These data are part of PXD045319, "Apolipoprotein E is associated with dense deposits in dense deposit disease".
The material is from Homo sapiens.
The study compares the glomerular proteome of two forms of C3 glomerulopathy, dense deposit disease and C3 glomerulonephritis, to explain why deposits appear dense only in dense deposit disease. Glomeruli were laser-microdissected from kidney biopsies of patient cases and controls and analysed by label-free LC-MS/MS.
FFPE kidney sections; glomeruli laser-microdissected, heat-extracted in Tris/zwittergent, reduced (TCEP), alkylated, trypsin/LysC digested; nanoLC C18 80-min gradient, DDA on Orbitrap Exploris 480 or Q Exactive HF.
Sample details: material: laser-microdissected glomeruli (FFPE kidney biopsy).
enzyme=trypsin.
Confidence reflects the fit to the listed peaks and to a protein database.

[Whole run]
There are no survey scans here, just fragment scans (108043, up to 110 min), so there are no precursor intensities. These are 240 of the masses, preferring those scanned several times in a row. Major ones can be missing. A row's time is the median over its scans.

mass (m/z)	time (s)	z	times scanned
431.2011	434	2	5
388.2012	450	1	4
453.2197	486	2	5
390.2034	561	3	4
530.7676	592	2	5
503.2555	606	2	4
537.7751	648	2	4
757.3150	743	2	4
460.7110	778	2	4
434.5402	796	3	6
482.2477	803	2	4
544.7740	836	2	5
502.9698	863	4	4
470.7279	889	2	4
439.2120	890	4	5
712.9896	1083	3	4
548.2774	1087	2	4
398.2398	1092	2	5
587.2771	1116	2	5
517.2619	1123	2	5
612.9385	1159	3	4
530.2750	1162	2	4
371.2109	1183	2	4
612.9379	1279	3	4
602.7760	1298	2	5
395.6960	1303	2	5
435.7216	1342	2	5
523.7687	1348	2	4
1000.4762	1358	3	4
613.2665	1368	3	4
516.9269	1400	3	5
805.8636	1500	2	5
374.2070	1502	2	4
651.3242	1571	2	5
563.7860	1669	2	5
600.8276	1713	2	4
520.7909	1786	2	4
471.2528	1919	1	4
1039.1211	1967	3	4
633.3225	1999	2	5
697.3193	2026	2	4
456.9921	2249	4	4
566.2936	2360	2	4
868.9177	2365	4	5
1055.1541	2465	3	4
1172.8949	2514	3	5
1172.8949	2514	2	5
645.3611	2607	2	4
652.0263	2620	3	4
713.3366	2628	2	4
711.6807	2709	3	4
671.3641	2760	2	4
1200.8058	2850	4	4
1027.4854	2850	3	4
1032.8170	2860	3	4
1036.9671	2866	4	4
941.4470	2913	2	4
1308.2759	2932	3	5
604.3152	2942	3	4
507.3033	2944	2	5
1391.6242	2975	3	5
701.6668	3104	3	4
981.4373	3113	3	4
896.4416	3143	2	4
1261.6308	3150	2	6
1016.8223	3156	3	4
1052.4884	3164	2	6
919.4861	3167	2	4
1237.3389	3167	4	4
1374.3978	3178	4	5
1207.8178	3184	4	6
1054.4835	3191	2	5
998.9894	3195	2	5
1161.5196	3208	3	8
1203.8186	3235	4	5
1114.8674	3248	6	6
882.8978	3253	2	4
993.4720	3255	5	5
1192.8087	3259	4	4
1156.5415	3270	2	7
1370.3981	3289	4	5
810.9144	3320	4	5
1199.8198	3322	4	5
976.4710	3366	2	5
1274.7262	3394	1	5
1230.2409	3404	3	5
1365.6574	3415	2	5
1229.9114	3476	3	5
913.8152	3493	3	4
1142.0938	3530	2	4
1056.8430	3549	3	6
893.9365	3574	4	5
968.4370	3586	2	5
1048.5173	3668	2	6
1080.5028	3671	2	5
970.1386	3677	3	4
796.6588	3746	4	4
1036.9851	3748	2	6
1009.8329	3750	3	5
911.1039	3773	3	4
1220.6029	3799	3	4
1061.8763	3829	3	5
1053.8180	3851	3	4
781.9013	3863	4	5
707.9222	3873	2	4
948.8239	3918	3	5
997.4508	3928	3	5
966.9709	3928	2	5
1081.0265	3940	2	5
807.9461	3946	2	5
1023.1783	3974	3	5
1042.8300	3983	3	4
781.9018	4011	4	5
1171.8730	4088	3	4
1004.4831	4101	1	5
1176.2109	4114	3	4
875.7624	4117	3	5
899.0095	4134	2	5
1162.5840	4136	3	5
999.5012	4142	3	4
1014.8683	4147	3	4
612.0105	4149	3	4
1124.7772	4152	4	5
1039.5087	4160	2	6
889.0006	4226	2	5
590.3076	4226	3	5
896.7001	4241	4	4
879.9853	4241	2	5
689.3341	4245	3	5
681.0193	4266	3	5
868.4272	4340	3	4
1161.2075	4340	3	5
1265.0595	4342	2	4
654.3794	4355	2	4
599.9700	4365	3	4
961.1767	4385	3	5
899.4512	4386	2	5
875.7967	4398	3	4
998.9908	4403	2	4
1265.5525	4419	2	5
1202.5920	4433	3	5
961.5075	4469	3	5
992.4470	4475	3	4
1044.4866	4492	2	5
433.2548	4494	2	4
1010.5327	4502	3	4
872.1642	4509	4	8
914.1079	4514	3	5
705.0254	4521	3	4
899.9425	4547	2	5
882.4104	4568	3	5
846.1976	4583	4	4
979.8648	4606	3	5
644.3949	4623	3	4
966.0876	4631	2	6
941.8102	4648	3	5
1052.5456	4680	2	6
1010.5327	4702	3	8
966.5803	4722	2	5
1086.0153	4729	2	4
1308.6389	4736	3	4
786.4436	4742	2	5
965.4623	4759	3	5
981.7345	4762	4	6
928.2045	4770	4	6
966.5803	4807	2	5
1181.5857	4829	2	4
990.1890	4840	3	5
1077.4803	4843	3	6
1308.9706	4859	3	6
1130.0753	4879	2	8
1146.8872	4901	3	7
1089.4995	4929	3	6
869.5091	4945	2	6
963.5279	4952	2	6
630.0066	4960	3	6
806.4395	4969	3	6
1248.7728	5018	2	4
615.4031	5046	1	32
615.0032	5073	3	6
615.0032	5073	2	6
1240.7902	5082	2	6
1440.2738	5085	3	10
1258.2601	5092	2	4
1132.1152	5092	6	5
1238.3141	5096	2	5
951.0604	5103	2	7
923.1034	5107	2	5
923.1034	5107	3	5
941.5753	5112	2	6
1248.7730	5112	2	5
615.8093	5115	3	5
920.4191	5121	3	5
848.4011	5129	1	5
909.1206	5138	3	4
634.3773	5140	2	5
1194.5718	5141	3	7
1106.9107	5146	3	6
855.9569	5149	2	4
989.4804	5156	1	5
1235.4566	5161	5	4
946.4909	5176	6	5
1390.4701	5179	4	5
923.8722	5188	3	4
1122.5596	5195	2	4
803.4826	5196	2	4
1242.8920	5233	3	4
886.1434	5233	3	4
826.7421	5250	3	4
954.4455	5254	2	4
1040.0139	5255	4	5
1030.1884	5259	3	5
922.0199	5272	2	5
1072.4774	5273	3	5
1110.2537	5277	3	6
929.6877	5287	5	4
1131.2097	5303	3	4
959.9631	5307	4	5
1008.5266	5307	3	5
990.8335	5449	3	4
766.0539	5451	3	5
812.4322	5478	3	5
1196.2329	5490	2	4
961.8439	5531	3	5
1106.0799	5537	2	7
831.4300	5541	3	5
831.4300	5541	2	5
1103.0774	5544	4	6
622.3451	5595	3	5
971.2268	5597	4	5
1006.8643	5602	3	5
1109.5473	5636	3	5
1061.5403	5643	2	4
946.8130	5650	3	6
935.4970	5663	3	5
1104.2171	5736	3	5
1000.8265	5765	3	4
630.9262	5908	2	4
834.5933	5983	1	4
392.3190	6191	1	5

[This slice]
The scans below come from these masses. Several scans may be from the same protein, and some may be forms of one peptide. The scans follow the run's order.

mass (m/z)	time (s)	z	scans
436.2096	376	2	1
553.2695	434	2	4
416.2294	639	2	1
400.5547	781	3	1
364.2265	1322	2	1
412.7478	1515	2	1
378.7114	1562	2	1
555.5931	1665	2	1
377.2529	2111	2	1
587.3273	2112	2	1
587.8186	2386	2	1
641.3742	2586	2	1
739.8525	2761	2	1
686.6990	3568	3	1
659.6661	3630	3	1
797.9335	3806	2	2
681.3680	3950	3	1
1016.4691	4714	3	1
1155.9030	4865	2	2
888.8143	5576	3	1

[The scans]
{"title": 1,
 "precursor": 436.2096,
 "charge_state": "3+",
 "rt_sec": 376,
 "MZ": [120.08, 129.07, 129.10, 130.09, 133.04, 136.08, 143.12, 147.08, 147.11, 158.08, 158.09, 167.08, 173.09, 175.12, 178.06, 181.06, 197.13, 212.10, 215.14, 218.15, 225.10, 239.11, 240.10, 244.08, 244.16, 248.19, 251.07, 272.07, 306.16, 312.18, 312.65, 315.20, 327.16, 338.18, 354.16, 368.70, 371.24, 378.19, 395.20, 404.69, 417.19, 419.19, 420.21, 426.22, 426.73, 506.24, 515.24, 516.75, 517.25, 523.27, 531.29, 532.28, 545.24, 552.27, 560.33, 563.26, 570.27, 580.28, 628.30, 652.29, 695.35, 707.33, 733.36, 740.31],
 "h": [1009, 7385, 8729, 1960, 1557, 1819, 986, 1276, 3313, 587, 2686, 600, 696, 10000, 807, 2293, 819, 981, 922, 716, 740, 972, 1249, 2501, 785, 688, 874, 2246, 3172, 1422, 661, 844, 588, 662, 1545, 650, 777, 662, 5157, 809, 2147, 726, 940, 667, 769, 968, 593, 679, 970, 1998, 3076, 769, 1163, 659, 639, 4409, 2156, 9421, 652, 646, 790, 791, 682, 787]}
Fragment matches: 175.12: y1, 312.18: y2, 570.27: y4, 707.33: y5, 354.16: y5²⁺, 404.69: y6²⁺, 158.09: y1-NH3, 516.75: y8-H2O²⁺, 239.11: b2-H2O, 240.10: b2-NH3
Best candidate: QQELTHQ(deam)EHR
Estimated confidence: secure, 98%
Also possible: none in contention

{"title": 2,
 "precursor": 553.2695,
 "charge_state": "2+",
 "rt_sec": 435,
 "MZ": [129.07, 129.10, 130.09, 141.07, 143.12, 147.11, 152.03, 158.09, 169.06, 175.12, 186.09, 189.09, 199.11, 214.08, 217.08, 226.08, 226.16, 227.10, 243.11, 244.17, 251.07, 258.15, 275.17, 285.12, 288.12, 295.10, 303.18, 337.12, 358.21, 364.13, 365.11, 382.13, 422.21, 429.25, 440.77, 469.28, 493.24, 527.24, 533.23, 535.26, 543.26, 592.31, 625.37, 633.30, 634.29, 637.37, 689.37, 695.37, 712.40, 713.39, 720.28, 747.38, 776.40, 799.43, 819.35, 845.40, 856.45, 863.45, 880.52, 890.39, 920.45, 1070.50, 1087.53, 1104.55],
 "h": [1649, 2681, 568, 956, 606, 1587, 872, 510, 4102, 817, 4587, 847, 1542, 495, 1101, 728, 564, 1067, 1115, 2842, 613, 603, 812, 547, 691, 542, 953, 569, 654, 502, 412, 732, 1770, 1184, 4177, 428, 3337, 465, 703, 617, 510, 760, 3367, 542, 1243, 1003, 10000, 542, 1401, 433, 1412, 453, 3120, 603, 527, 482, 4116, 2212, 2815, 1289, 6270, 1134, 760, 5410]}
Fragment matches: 147.11: y1, 275.17: y2, 422.21: y3, 493.24: y4, 592.31: y5, 689.37: y6, 776.40: y7, 920.45: y9, 186.09: b2, 243.11: b3, 129.10: y1-H2O, 130.09: y1-NH3, 258.15: y2-NH3, 358.21: y3-CH4SO, 429.25: y4-CH4SO, 625.37: y6-CH4SO, 712.40: y7-CH4SO, 799.43: y8-CH4SO, 856.45: y9-CH4SO, 169.06: b2-NH3, 226.08: b3-NH3, 158.09: a2, 543.26: internal-PVAM(ox)Q
Best candidate: GQGSSPVAM(ox)QK
Estimated confidence: secure, 99%
Also possible: none in contention

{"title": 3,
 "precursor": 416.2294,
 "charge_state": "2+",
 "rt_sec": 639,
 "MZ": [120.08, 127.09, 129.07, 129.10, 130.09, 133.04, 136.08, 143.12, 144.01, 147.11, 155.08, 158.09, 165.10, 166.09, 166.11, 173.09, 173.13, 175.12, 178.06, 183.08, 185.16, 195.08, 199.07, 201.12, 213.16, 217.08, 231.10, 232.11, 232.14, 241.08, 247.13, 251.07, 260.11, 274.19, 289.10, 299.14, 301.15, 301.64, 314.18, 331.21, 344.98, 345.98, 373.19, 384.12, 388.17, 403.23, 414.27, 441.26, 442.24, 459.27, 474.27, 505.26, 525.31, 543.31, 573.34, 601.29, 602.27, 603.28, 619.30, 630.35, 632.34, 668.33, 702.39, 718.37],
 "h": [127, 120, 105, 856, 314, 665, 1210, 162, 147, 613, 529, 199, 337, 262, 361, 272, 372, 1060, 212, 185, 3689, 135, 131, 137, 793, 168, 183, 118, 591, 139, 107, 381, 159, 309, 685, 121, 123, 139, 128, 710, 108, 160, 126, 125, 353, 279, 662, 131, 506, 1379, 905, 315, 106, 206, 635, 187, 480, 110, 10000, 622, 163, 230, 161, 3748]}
Fragment matches: 175.12: y1, 232.14: y2, 331.21: y3, 459.27: y4, 619.30: y5, 718.37: y6, 213.16: b2, 373.19: b3, 158.09: y1-NH3, 314.18: y3-NH3, 441.26: y4-H2O, 442.24: y4-NH3, 602.27: y5-NH3, 301.64: y5-NH3²⁺, 185.16: a2, 232.11: internal-VC(cam)-CO, 260.11: internal-VC(cam), 289.10: internal-C(cam)Q, 388.17: internal-VC(cam)Q, 133.04: immonium C(cam)
Best candidate: IVC(cam)QVGR
Estimated confidence: secure, 99%
Also possible: none in contention

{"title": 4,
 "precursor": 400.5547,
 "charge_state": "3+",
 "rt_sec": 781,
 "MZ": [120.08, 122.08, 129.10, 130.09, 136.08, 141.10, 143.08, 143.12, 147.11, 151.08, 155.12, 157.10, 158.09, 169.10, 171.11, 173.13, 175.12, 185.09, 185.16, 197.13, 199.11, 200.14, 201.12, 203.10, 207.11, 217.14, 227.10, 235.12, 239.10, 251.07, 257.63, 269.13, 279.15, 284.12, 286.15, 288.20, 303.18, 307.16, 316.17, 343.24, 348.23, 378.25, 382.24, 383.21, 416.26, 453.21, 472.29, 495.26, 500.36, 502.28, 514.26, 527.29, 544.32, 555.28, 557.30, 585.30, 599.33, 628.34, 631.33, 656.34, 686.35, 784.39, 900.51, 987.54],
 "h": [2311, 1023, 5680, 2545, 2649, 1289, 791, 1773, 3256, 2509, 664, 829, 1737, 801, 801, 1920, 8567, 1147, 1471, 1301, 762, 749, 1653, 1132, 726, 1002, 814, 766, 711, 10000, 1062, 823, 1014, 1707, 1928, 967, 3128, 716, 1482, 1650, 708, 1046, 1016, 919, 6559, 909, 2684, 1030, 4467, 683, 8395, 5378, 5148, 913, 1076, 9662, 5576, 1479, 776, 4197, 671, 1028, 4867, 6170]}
Fragment matches: 175.12: y1, 303.18: y2, 416.26: y3, 544.32: y4, 514.26: b4, 257.63: b4²⁺, 585.30: b5, 656.34: b6, 784.39: b7, 158.09: y1-NH3, 286.15: y2-NH3, 527.29: y4-NH3, 557.30: a5, 628.34: a6
Best candidate: LREDAAQLQR
Estimated confidence: secure, 99%
Also possible: none in contention

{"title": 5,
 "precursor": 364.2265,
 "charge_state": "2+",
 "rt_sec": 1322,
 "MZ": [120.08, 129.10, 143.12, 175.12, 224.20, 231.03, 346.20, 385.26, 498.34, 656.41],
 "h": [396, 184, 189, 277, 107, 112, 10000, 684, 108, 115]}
Fragment matches: 175.12: y1, 385.26: y3, 498.34: y4, 656.41: y6
Best candidate: AGTLPLR
Estimated confidence: probable, 90%
Also possible: none in contention

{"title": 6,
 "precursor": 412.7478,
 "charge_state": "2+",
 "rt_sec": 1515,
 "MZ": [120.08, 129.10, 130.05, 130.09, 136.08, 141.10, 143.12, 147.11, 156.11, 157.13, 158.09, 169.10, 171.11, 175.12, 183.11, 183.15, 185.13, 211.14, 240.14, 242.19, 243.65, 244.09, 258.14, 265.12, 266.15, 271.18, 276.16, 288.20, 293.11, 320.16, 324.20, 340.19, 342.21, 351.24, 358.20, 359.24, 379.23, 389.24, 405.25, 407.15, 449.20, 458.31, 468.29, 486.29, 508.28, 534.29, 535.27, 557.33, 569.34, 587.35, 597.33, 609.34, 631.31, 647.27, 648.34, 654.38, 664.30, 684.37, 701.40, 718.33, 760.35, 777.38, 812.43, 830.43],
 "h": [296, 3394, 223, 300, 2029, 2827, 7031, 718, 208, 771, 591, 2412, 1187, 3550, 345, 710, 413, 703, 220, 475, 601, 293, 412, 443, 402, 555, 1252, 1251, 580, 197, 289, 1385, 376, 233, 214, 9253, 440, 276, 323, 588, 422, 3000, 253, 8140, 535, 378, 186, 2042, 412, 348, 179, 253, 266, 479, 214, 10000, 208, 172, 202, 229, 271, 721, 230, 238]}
Fragment matches: 147.11: y1, 276.16: y2, 389.24: y3, 486.29: y4, 243.65: y4²⁺, 557.33: y5, 654.38: y6, 171.11: b2, 129.10: y1-H2O, 130.09: y1-NH3, 258.14: y2-H2O, 468.29: y4-H2O, 143.12: a2, 141.10: internal-PA-CO, 169.10: internal-PA, 183.15: internal-LP-CO, 211.14: internal-LP, 266.15: internal-PAP, 340.19: internal-PIE, 379.23: internal-LPAP, 508.28: internal-PAPIE
Best candidate: GLPAPIEK
Estimated confidence: secure, 98%
Also possible: none in contention

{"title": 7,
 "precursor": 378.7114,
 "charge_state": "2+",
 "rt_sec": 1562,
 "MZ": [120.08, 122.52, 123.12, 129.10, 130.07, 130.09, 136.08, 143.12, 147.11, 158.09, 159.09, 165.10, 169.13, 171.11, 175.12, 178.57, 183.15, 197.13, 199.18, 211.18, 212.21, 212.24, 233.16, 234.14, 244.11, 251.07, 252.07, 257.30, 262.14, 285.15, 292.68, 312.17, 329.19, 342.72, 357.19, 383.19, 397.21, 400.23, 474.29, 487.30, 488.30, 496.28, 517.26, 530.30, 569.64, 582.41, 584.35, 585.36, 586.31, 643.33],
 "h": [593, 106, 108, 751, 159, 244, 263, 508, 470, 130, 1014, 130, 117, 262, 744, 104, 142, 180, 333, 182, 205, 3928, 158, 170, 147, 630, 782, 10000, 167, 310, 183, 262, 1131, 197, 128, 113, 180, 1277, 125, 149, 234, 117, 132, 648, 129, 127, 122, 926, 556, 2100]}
Fragment matches: 175.12: y1, 329.19: y3, 400.23: y4, 586.31: y5, 643.33: y6, 171.11: b2, 357.19: b3, 158.09: y1-NH3, 312.17: y3-NH3, 285.15: y5-NH3²⁺, 143.12: a2, 159.09: immonium W
Best candidate: LGWAPGR
Estimated confidence: secure, 99%
Also possible: none in contention

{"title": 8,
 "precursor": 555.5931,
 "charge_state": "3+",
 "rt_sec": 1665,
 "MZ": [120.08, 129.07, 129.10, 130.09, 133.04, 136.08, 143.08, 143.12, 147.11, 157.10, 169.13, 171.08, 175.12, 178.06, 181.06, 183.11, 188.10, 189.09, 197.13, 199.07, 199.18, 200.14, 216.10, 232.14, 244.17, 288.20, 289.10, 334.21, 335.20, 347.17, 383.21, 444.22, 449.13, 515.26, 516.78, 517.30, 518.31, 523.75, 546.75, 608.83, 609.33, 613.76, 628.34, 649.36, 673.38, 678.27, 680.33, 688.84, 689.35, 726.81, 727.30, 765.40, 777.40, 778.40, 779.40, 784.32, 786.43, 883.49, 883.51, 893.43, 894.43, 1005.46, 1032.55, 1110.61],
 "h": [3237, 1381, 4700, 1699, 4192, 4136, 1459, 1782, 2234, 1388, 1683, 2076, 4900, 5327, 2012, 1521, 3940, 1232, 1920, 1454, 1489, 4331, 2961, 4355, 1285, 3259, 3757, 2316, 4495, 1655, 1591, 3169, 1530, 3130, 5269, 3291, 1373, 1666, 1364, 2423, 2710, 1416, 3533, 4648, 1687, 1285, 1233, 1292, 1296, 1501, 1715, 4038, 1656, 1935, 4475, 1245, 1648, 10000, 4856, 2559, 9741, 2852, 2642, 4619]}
Fragment matches: none made
Best candidate: no peptide assigned

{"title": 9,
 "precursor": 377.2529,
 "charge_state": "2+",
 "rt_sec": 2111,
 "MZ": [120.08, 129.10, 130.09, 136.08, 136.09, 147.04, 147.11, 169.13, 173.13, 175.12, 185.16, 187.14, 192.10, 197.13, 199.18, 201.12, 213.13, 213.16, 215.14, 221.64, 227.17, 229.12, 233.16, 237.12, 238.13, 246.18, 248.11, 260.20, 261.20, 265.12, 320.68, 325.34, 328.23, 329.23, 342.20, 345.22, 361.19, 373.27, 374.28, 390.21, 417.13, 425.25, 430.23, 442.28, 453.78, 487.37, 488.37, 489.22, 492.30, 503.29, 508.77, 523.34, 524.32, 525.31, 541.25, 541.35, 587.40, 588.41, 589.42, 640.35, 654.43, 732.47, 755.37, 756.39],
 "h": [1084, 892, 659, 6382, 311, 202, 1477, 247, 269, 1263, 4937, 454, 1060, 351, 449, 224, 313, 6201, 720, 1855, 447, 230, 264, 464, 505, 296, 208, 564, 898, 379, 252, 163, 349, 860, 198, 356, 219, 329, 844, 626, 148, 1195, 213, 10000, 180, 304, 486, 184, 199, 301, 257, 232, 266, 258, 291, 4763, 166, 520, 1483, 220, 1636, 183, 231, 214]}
Fragment matches: 175.12: y1, 345.22: y3, 442.28: y4, 221.64: y4²⁺, 541.35: y5, 654.43: y6, 213.16: b2, 425.25: y4-NH3, 524.32: y5-NH3, 185.16: a2, 169.13: internal-VP-CO, 197.13: internal-VP
Best candidate: VLVPGIR
Estimated confidence: probable, 95%
Also possible: none in contention

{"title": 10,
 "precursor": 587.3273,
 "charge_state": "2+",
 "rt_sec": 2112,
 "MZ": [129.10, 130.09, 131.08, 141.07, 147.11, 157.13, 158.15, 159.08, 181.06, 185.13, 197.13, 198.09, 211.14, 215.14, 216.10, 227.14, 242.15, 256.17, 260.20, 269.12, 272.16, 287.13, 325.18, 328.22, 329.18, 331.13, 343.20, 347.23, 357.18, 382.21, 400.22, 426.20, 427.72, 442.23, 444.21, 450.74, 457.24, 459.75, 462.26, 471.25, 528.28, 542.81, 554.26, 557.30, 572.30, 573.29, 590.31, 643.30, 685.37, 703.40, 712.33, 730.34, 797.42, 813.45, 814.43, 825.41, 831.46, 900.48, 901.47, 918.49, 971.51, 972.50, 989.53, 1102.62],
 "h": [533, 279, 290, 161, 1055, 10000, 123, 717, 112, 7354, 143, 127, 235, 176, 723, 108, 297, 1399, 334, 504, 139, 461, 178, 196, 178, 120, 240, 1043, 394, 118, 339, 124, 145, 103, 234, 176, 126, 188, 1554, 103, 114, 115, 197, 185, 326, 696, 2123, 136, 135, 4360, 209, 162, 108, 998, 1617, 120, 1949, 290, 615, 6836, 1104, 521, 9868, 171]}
Fragment matches: 147.11: y1, 260.20: y2, 347.23: y3, 462.26: y4, 590.31: y5, 703.40: y6, 831.46: y7, 918.49: y8, 459.75: y8²⁺, 989.53: y9, 1102.62: y10, 185.13: b2, 256.17: b3, 343.20: b4, 471.25: b5, 129.10: y1-H2O, 130.09: y1-NH3, 573.29: y5-NH3, 813.45: y7-H2O, 814.43: y7-NH3, 900.48: y8-H2O, 901.47: y8-NH3, 450.74: y8-H2O²⁺, 971.51: y9-H2O, 972.50: y9-NH3, 542.81: y10-H2O²⁺, 325.18: b4-H2O, 157.13: a2, 131.08: internal-AS-CO, 141.07: internal-AS-H2O, 159.08: internal-AS, 198.09: internal-SQ-H2O, 216.10: internal-SQ, 242.15: internal-QL, 269.12: internal-ASQ-H2O, 272.16: internal-LAS, 287.13: internal-ASQ, 329.18: internal-SQL, 331.13: internal-QDS, 357.18: internal-LQD, 400.22: internal-LASQ, 444.21: internal-LQDS, 457.24: internal-SQLQ
Best candidate: ALASQLQDSLK
Estimated confidence: secure, 99%
Also possible: none in contention

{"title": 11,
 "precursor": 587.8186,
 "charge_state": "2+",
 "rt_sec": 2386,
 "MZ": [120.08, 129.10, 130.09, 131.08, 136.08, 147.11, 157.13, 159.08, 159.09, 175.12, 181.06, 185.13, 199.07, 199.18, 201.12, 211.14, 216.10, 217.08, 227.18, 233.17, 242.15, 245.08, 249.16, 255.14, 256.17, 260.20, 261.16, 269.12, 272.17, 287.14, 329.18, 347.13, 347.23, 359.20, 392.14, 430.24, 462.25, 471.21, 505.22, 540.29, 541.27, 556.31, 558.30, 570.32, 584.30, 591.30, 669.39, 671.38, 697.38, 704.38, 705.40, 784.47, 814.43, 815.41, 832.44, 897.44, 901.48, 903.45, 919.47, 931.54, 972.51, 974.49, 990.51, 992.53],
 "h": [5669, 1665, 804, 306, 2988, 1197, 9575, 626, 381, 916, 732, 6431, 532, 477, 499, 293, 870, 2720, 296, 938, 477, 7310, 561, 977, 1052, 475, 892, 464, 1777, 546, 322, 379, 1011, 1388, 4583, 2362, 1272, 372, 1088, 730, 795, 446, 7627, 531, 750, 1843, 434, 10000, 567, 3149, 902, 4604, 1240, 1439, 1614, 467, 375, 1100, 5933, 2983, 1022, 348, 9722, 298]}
Compared with scan 10, the neutral mass is about 0.98 Da heavier. Shared peaks include that scan's b2, b3, y1, y2, y3 and y4. Shifted by that mass: that scan's y5 to 591.30, y6 to 704.38, y7 to 832.44, y8 to 919.47, y9 to 990.51.
Fragment matches: 147.11: y1, 260.20: y2, 347.23: y3, 462.25: y4, 591.30: y5, 704.38: y6, 832.44: y7, 919.47: y8, 990.51: y9, 185.13: b2, 256.17: b3, 129.10: y1-H2O, 130.09: y1-NH3, 814.43: y7-H2O, 815.41: y7-NH3, 901.48: y8-H2O, 972.51: y9-H2O, 897.44: b9-H2O, 157.13: a2, 269.12: internal-ASQ-H2O, 287.14: internal-ASQ, 329.18: internal-SQL
Best candidate: ALASQLQ(deam)DSLK
Estimated confidence: secure, 99%
Also possible: none in contention

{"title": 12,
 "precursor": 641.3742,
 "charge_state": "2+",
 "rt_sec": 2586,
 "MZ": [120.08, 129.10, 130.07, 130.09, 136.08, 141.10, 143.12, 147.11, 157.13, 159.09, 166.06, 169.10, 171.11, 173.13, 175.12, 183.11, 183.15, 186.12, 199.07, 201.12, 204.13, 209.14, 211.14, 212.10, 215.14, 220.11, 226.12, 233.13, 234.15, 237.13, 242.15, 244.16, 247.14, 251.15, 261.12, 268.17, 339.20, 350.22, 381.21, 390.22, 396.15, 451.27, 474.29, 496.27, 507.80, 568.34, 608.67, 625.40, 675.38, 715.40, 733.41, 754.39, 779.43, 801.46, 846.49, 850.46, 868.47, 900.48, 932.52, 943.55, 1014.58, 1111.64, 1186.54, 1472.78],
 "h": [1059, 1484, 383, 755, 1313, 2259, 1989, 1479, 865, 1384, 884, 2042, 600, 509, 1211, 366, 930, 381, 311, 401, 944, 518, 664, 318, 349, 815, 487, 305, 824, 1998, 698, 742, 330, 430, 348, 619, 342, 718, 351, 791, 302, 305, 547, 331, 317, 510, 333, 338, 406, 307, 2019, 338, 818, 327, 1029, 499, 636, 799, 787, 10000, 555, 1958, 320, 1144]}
Compared with scan 6, this peptide measures about 457.25 Da heavier. Recurring here: scan 6's b2 and y1. Moved by the same mass: scan 6's y2 to 733.41 (y6 here), y3 to 846.49 (y7 here), y4 to 943.55 (y8 here), y5 to 1014.58 (y9 here), y6 to 1111.64 (y10 here).
Fragment matches: 147.11: y1, 234.15: y2, 733.41: y6, 846.49: y7, 943.55: y8, 1014.58: y9, 507.80: y9²⁺, 1111.64: y10, 171.11: b2, 268.17: b3, 339.20: b4, 129.10: y1-H2O, 130.09: y1-NH3, 715.40: y6-H2O, 143.12: a2, 496.27: internal-PIEK(fo)
Best candidate: GLPAPIEK(fo)TISK
Estimated confidence: favoured, 80%
Also possible: none of these (outside chance, 20%)

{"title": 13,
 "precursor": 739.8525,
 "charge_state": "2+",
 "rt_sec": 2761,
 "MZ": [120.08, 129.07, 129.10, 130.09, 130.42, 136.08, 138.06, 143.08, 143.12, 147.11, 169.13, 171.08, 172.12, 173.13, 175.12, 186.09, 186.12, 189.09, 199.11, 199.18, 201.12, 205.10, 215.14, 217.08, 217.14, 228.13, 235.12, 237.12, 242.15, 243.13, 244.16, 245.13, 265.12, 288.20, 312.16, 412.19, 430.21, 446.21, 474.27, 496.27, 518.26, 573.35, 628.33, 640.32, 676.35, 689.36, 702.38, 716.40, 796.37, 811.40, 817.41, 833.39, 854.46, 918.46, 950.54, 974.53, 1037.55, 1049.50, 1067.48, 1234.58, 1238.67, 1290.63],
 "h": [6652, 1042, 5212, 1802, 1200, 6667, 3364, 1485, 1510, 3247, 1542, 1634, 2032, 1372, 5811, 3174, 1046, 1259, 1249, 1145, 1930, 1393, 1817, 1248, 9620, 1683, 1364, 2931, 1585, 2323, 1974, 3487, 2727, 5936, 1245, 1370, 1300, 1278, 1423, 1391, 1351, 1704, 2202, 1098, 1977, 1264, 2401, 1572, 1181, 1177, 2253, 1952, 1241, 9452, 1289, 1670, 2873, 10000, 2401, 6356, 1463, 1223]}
Fragment matches: 175.12: y1, 288.20: y2, 474.27: y4, 573.35: y5, 702.38: y6, 817.41: y7, 918.46: y8, 1049.50: y9, 1234.58: y11, 245.13: b2, 430.21: b4, 217.14: a2
Best candidate: MLGQMTDQ(deam)VADLR
Estimated confidence: secure, 99%
Also possible: none in contention

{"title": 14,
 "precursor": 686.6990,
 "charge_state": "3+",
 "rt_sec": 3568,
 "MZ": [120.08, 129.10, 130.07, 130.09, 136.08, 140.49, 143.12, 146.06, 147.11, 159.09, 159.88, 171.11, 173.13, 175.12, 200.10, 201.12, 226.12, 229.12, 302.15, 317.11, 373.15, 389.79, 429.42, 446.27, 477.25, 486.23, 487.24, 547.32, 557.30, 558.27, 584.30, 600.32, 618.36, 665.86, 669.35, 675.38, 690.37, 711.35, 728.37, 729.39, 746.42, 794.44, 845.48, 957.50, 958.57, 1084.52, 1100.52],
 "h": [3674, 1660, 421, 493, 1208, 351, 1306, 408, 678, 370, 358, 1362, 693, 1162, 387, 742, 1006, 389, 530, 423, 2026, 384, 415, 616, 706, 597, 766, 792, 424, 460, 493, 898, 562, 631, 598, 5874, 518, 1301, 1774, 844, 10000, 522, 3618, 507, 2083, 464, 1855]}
Fragment matches: 175.12: y1, 446.27: y4, 547.32: y5, 618.36: y6, 675.38: y7, 746.42: y8, 845.48: y9, 958.57: y10, 665.86: y13²⁺, 171.11: b2, 302.15: b3, 487.24: b5, 600.32: b6, 728.37: b7, 1100.52: b10, 729.39: y8-NH3, 711.35: b7-NH3, 143.12: a2, 173.13: internal-SI-CO, 200.10: internal-AGA, 201.12: internal-SI, 226.12: internal-QP, 373.15: internal-PQM(ox), 486.23: internal-PQM(ox)L
Best candidate: VAMANIQPQM(ox)LVAGATSIAR
Estimated confidence: secure, 99%
Also possible: none in contention

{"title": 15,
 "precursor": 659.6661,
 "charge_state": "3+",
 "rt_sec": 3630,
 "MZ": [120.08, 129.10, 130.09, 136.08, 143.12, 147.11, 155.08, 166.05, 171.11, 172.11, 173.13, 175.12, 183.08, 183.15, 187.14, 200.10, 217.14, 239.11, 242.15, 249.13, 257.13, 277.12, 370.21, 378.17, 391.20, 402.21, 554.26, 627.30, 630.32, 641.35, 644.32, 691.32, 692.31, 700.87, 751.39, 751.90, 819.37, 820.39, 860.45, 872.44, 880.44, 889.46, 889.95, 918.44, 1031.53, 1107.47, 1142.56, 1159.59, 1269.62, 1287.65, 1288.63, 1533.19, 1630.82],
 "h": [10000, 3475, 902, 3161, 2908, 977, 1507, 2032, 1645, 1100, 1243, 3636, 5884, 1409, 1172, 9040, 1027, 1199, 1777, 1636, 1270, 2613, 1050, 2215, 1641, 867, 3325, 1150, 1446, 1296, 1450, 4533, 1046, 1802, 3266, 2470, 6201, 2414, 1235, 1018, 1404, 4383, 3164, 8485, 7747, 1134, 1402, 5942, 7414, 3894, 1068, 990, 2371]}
Fragment matches: 175.12: y1, 391.20: y3, 554.26: y4, 691.32: y5, 819.37: y6, 918.44: y7, 1031.53: y8, 1159.59: y9, 1287.65: y10, 700.87: y11²⁺, 751.39: y12²⁺, 1630.82: y13, 889.46: y14²⁺, 200.10: b2, 1142.56: y9-NH3, 880.44: y14-H2O²⁺, 183.08: b2-NH3, 172.11: a2, 242.15: internal-LQ, 249.13: internal-FE-CO, 257.13: internal-QQ, 277.12: internal-FE, 370.21: internal-LQQ, 378.17: internal-FET, 120.08: immonium F, 136.08: immonium Y
Best candidate: AQFETLQQLVQHYSER
Estimated confidence: secure, 99%
Also possible: none in contention

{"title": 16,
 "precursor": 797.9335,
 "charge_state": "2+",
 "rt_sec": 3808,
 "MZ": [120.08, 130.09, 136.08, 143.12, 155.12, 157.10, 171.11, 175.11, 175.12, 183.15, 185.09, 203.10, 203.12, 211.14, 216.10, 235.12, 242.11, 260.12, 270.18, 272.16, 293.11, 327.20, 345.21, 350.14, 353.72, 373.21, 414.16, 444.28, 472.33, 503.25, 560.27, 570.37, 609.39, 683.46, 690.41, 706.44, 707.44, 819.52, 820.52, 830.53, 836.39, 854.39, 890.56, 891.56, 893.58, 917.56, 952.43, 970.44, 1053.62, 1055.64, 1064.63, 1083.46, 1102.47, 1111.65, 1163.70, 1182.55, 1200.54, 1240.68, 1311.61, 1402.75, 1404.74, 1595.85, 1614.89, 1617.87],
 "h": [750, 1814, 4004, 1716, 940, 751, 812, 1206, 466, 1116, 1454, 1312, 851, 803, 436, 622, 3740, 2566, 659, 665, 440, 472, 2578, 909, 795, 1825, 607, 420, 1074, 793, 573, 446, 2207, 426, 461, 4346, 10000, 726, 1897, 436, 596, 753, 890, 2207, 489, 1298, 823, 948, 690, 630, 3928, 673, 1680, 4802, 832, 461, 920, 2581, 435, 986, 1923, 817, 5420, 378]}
Fragment matches: 175.12: y1, 570.37: y5, 683.46: y6, 830.53: y7, 917.56: y8, 1064.63: y9, 1163.70: y10, 414.16: b4-H2O, 1402.75: b13-H2O, 120.08: immonium F
Best candidate: ESNTVFSFLGLKPR
Estimated confidence: probable, 90%
Also possible: none in contention
Likely co-fragmented peptide: TTGIVMDSGDGVTHTVPIYEGYALPHAILR (4+, m/z 796.66): 203.10: b2, 260.12: b3, 373.21: b4, 609.39: y5, 706.44: y6, 819.52: y7, 890.56: y8, 1053.62: y9

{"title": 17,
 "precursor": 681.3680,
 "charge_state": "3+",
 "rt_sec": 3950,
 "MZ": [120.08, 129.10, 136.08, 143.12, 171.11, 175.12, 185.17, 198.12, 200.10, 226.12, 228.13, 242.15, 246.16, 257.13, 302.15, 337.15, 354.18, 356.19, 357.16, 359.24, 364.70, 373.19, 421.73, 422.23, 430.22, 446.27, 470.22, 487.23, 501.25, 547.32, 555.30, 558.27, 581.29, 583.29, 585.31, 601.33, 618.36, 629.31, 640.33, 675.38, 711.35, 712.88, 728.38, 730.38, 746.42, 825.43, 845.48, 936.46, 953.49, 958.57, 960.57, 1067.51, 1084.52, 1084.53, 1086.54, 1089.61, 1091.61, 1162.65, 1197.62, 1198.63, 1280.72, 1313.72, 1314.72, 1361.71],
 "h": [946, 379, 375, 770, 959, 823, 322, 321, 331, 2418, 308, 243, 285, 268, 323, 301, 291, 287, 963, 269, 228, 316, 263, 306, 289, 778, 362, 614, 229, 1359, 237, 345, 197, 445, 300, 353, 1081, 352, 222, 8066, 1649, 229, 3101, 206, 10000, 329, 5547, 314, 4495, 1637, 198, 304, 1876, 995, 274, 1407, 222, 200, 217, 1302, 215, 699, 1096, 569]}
Against scan 14, the neutral mass is about 15.99 Da lighter. Shared peaks include that scan's y1, y4, y5, y6, y7, y8, y9 and y10. Moved by the same mass: that scan's b10 to 1084.52.
Fragment matches: 175.12: y1, 246.16: y2, 359.24: y3, 446.27: y4, 547.32: y5, 618.36: y6, 675.38: y7, 746.42: y8, 845.48: y9, 958.57: y10, 1089.61: y11, 1314.72: y13, 171.11: b2, 302.15: b3, 373.19: b4, 487.23: b5, 728.38: b7, 825.43: b8, 953.49: b9, 1084.52: b10, 1197.62: b11, 601.33: y6-NH3, 712.88: y14-H2O²⁺, 470.22: b5-NH3, 583.29: b6-NH3, 711.35: b7-NH3, 936.46: b9-NH3, 1067.51: b10-NH3, 143.12: a2, 198.12: internal-QP-CO, 200.10: internal-AGA, 226.12: internal-QP, 228.13: internal-NI, 242.15: internal-IQ, 354.18: internal-QPQ, 356.19: internal-NIQ, 357.16: internal-PQM
Best candidate: VAMANIQPQMLVAGATSIAR
Estimated confidence: secure, 99%
Also possible: none in contention

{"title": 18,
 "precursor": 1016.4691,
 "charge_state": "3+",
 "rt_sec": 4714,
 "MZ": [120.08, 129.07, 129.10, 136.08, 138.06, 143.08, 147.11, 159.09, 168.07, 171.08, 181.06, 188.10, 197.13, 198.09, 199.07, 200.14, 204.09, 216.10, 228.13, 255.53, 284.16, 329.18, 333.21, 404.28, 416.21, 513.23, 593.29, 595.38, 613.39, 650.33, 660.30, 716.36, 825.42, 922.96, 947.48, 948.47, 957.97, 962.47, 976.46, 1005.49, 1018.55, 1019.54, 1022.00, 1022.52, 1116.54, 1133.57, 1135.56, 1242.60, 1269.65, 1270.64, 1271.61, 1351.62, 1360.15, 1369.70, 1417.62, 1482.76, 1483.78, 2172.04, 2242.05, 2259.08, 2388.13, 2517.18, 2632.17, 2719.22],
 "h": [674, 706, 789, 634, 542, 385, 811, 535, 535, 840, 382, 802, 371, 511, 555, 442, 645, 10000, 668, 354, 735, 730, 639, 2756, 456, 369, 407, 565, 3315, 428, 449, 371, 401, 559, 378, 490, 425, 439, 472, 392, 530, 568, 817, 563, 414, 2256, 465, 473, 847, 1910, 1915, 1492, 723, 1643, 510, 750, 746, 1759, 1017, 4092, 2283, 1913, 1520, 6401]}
Fragment matches: 147.11: y1, 333.21: y3, 593.29: y5, 948.47: y8, 1019.54: y9, 1133.57: y10, 1270.64: y11, 1369.70: y12, 1482.76: y13, 957.97: y17²⁺, 1022.00: y18²⁺, 2172.04: y19, 2259.08: y20, 2388.13: y21, 2517.18: y22, 2632.17: y23, 2719.22: y24, 216.10: b2, 329.18: b3, 416.21: b4, 129.10: y1-H2O, 1116.54: y10-NH3, 2242.05: y20-NH3, 1351.62: y24-NH3²⁺, 198.09: b2-H2O, 199.07: b2-NH3, 513.23: b5-H2O, 188.10: a2, 200.14: internal-NI-CO, 228.13: internal-NI
Best candidate: TNISDEESEQATEMLVHNAQNLMQ(deam)SVK
Estimated confidence: probable, 85%
Also possible: none of these (outside chance, 15%)

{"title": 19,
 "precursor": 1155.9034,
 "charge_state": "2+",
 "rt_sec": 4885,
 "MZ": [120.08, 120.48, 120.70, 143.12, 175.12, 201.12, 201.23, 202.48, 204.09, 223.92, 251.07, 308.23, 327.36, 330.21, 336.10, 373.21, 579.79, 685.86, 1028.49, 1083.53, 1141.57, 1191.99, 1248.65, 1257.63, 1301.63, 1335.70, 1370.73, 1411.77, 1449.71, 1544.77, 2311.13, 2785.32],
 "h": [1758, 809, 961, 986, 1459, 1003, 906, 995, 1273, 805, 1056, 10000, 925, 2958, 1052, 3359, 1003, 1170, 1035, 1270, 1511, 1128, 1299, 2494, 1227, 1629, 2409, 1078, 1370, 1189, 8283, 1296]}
Fragment matches: none made
Best candidate: no reliable match

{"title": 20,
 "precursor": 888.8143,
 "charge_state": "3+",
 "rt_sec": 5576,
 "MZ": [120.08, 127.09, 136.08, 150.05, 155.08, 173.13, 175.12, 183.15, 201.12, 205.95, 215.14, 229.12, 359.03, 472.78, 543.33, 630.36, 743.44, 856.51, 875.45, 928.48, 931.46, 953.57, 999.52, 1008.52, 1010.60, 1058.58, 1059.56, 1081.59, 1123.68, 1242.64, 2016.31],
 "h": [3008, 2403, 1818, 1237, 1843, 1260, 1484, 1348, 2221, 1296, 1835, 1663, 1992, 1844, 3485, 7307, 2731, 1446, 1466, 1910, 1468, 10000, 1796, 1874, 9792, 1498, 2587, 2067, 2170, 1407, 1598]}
Fragment matches: 175.12: y1, 543.33: y5, 630.36: y6, 743.44: y7, 953.57: y9, 1010.60: y10, 1123.68: y11, 229.12: b2, 928.48: b9, 999.52: b10, 201.12: a2, 127.09: internal-GP-CO, 155.08: internal-GP, 215.14: internal-TL
Best candidate: EVLGLVDMAALENGELGPLLSPGTLR
Estimated confidence: probable, 90%
Also possible: none in contention

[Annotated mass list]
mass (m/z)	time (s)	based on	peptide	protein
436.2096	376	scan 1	QQELTHQ(deam)EHR	VCL
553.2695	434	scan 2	GQGSSPVAM(ox)QK	VCL
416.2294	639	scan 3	IVC(cam)QVGR	ITGAV
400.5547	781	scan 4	LREDAAQLQR	EXOC3L2
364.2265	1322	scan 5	AGTLPLR	EXOC3L2
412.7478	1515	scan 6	GLPAPIEK	IGHG2 (or a close relative)
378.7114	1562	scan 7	LGWAPGR	EXOC3L2
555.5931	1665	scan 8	unknown	-
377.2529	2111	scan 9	VLVPGIR	EXOC3L2 (or a close relative)
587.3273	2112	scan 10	ALASQLQDSLK	VCL
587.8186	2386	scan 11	ALASQLQ(deam)DSLK	VCL
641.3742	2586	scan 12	GLPAPIEK(fo)TISK (uncertain)	IGHG2, if the peptide is right
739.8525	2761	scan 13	MLGQMTDQ(deam)VADLR	VCL
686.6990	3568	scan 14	VAMANIQPQM(ox)LVAGATSIAR	VCL
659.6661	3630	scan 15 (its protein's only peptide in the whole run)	AQFETLQQLVQHYSER	FYN (rests on one peptide)
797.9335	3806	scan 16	ESNTVFSFLGLKPR	SH3BGRL2
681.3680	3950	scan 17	VAMANIQPQMLVAGATSIAR	VCL
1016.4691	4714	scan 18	TNISDEESEQATEMLVHNAQNLMQ(deam)SVK	VCL
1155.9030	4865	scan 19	unknown	-
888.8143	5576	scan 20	EVLGLVDMAALENGELGPLLSPGTLR	EXOC3L2

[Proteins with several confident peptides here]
- Scans 1, 2, 10, 11, 13, 14, 17 and 18: 6 peptides of Vinculin (VCL, P18206). These scans cover residues 179-188, 327-339, 342-352, 571-581, 739-758 and 1077-1103 of its 1134 residues.
- Scans 4, 5, 7, 9 and 20: 5 peptides of Exocyst complex component 3-like protein 2 (EXOC3L2, Q2M3D2). These scans cover residues 17-23, 69-75, 92-98, 387-412 and 652-661 of its 802 residues. 1 of the peptides could also come from a close relative.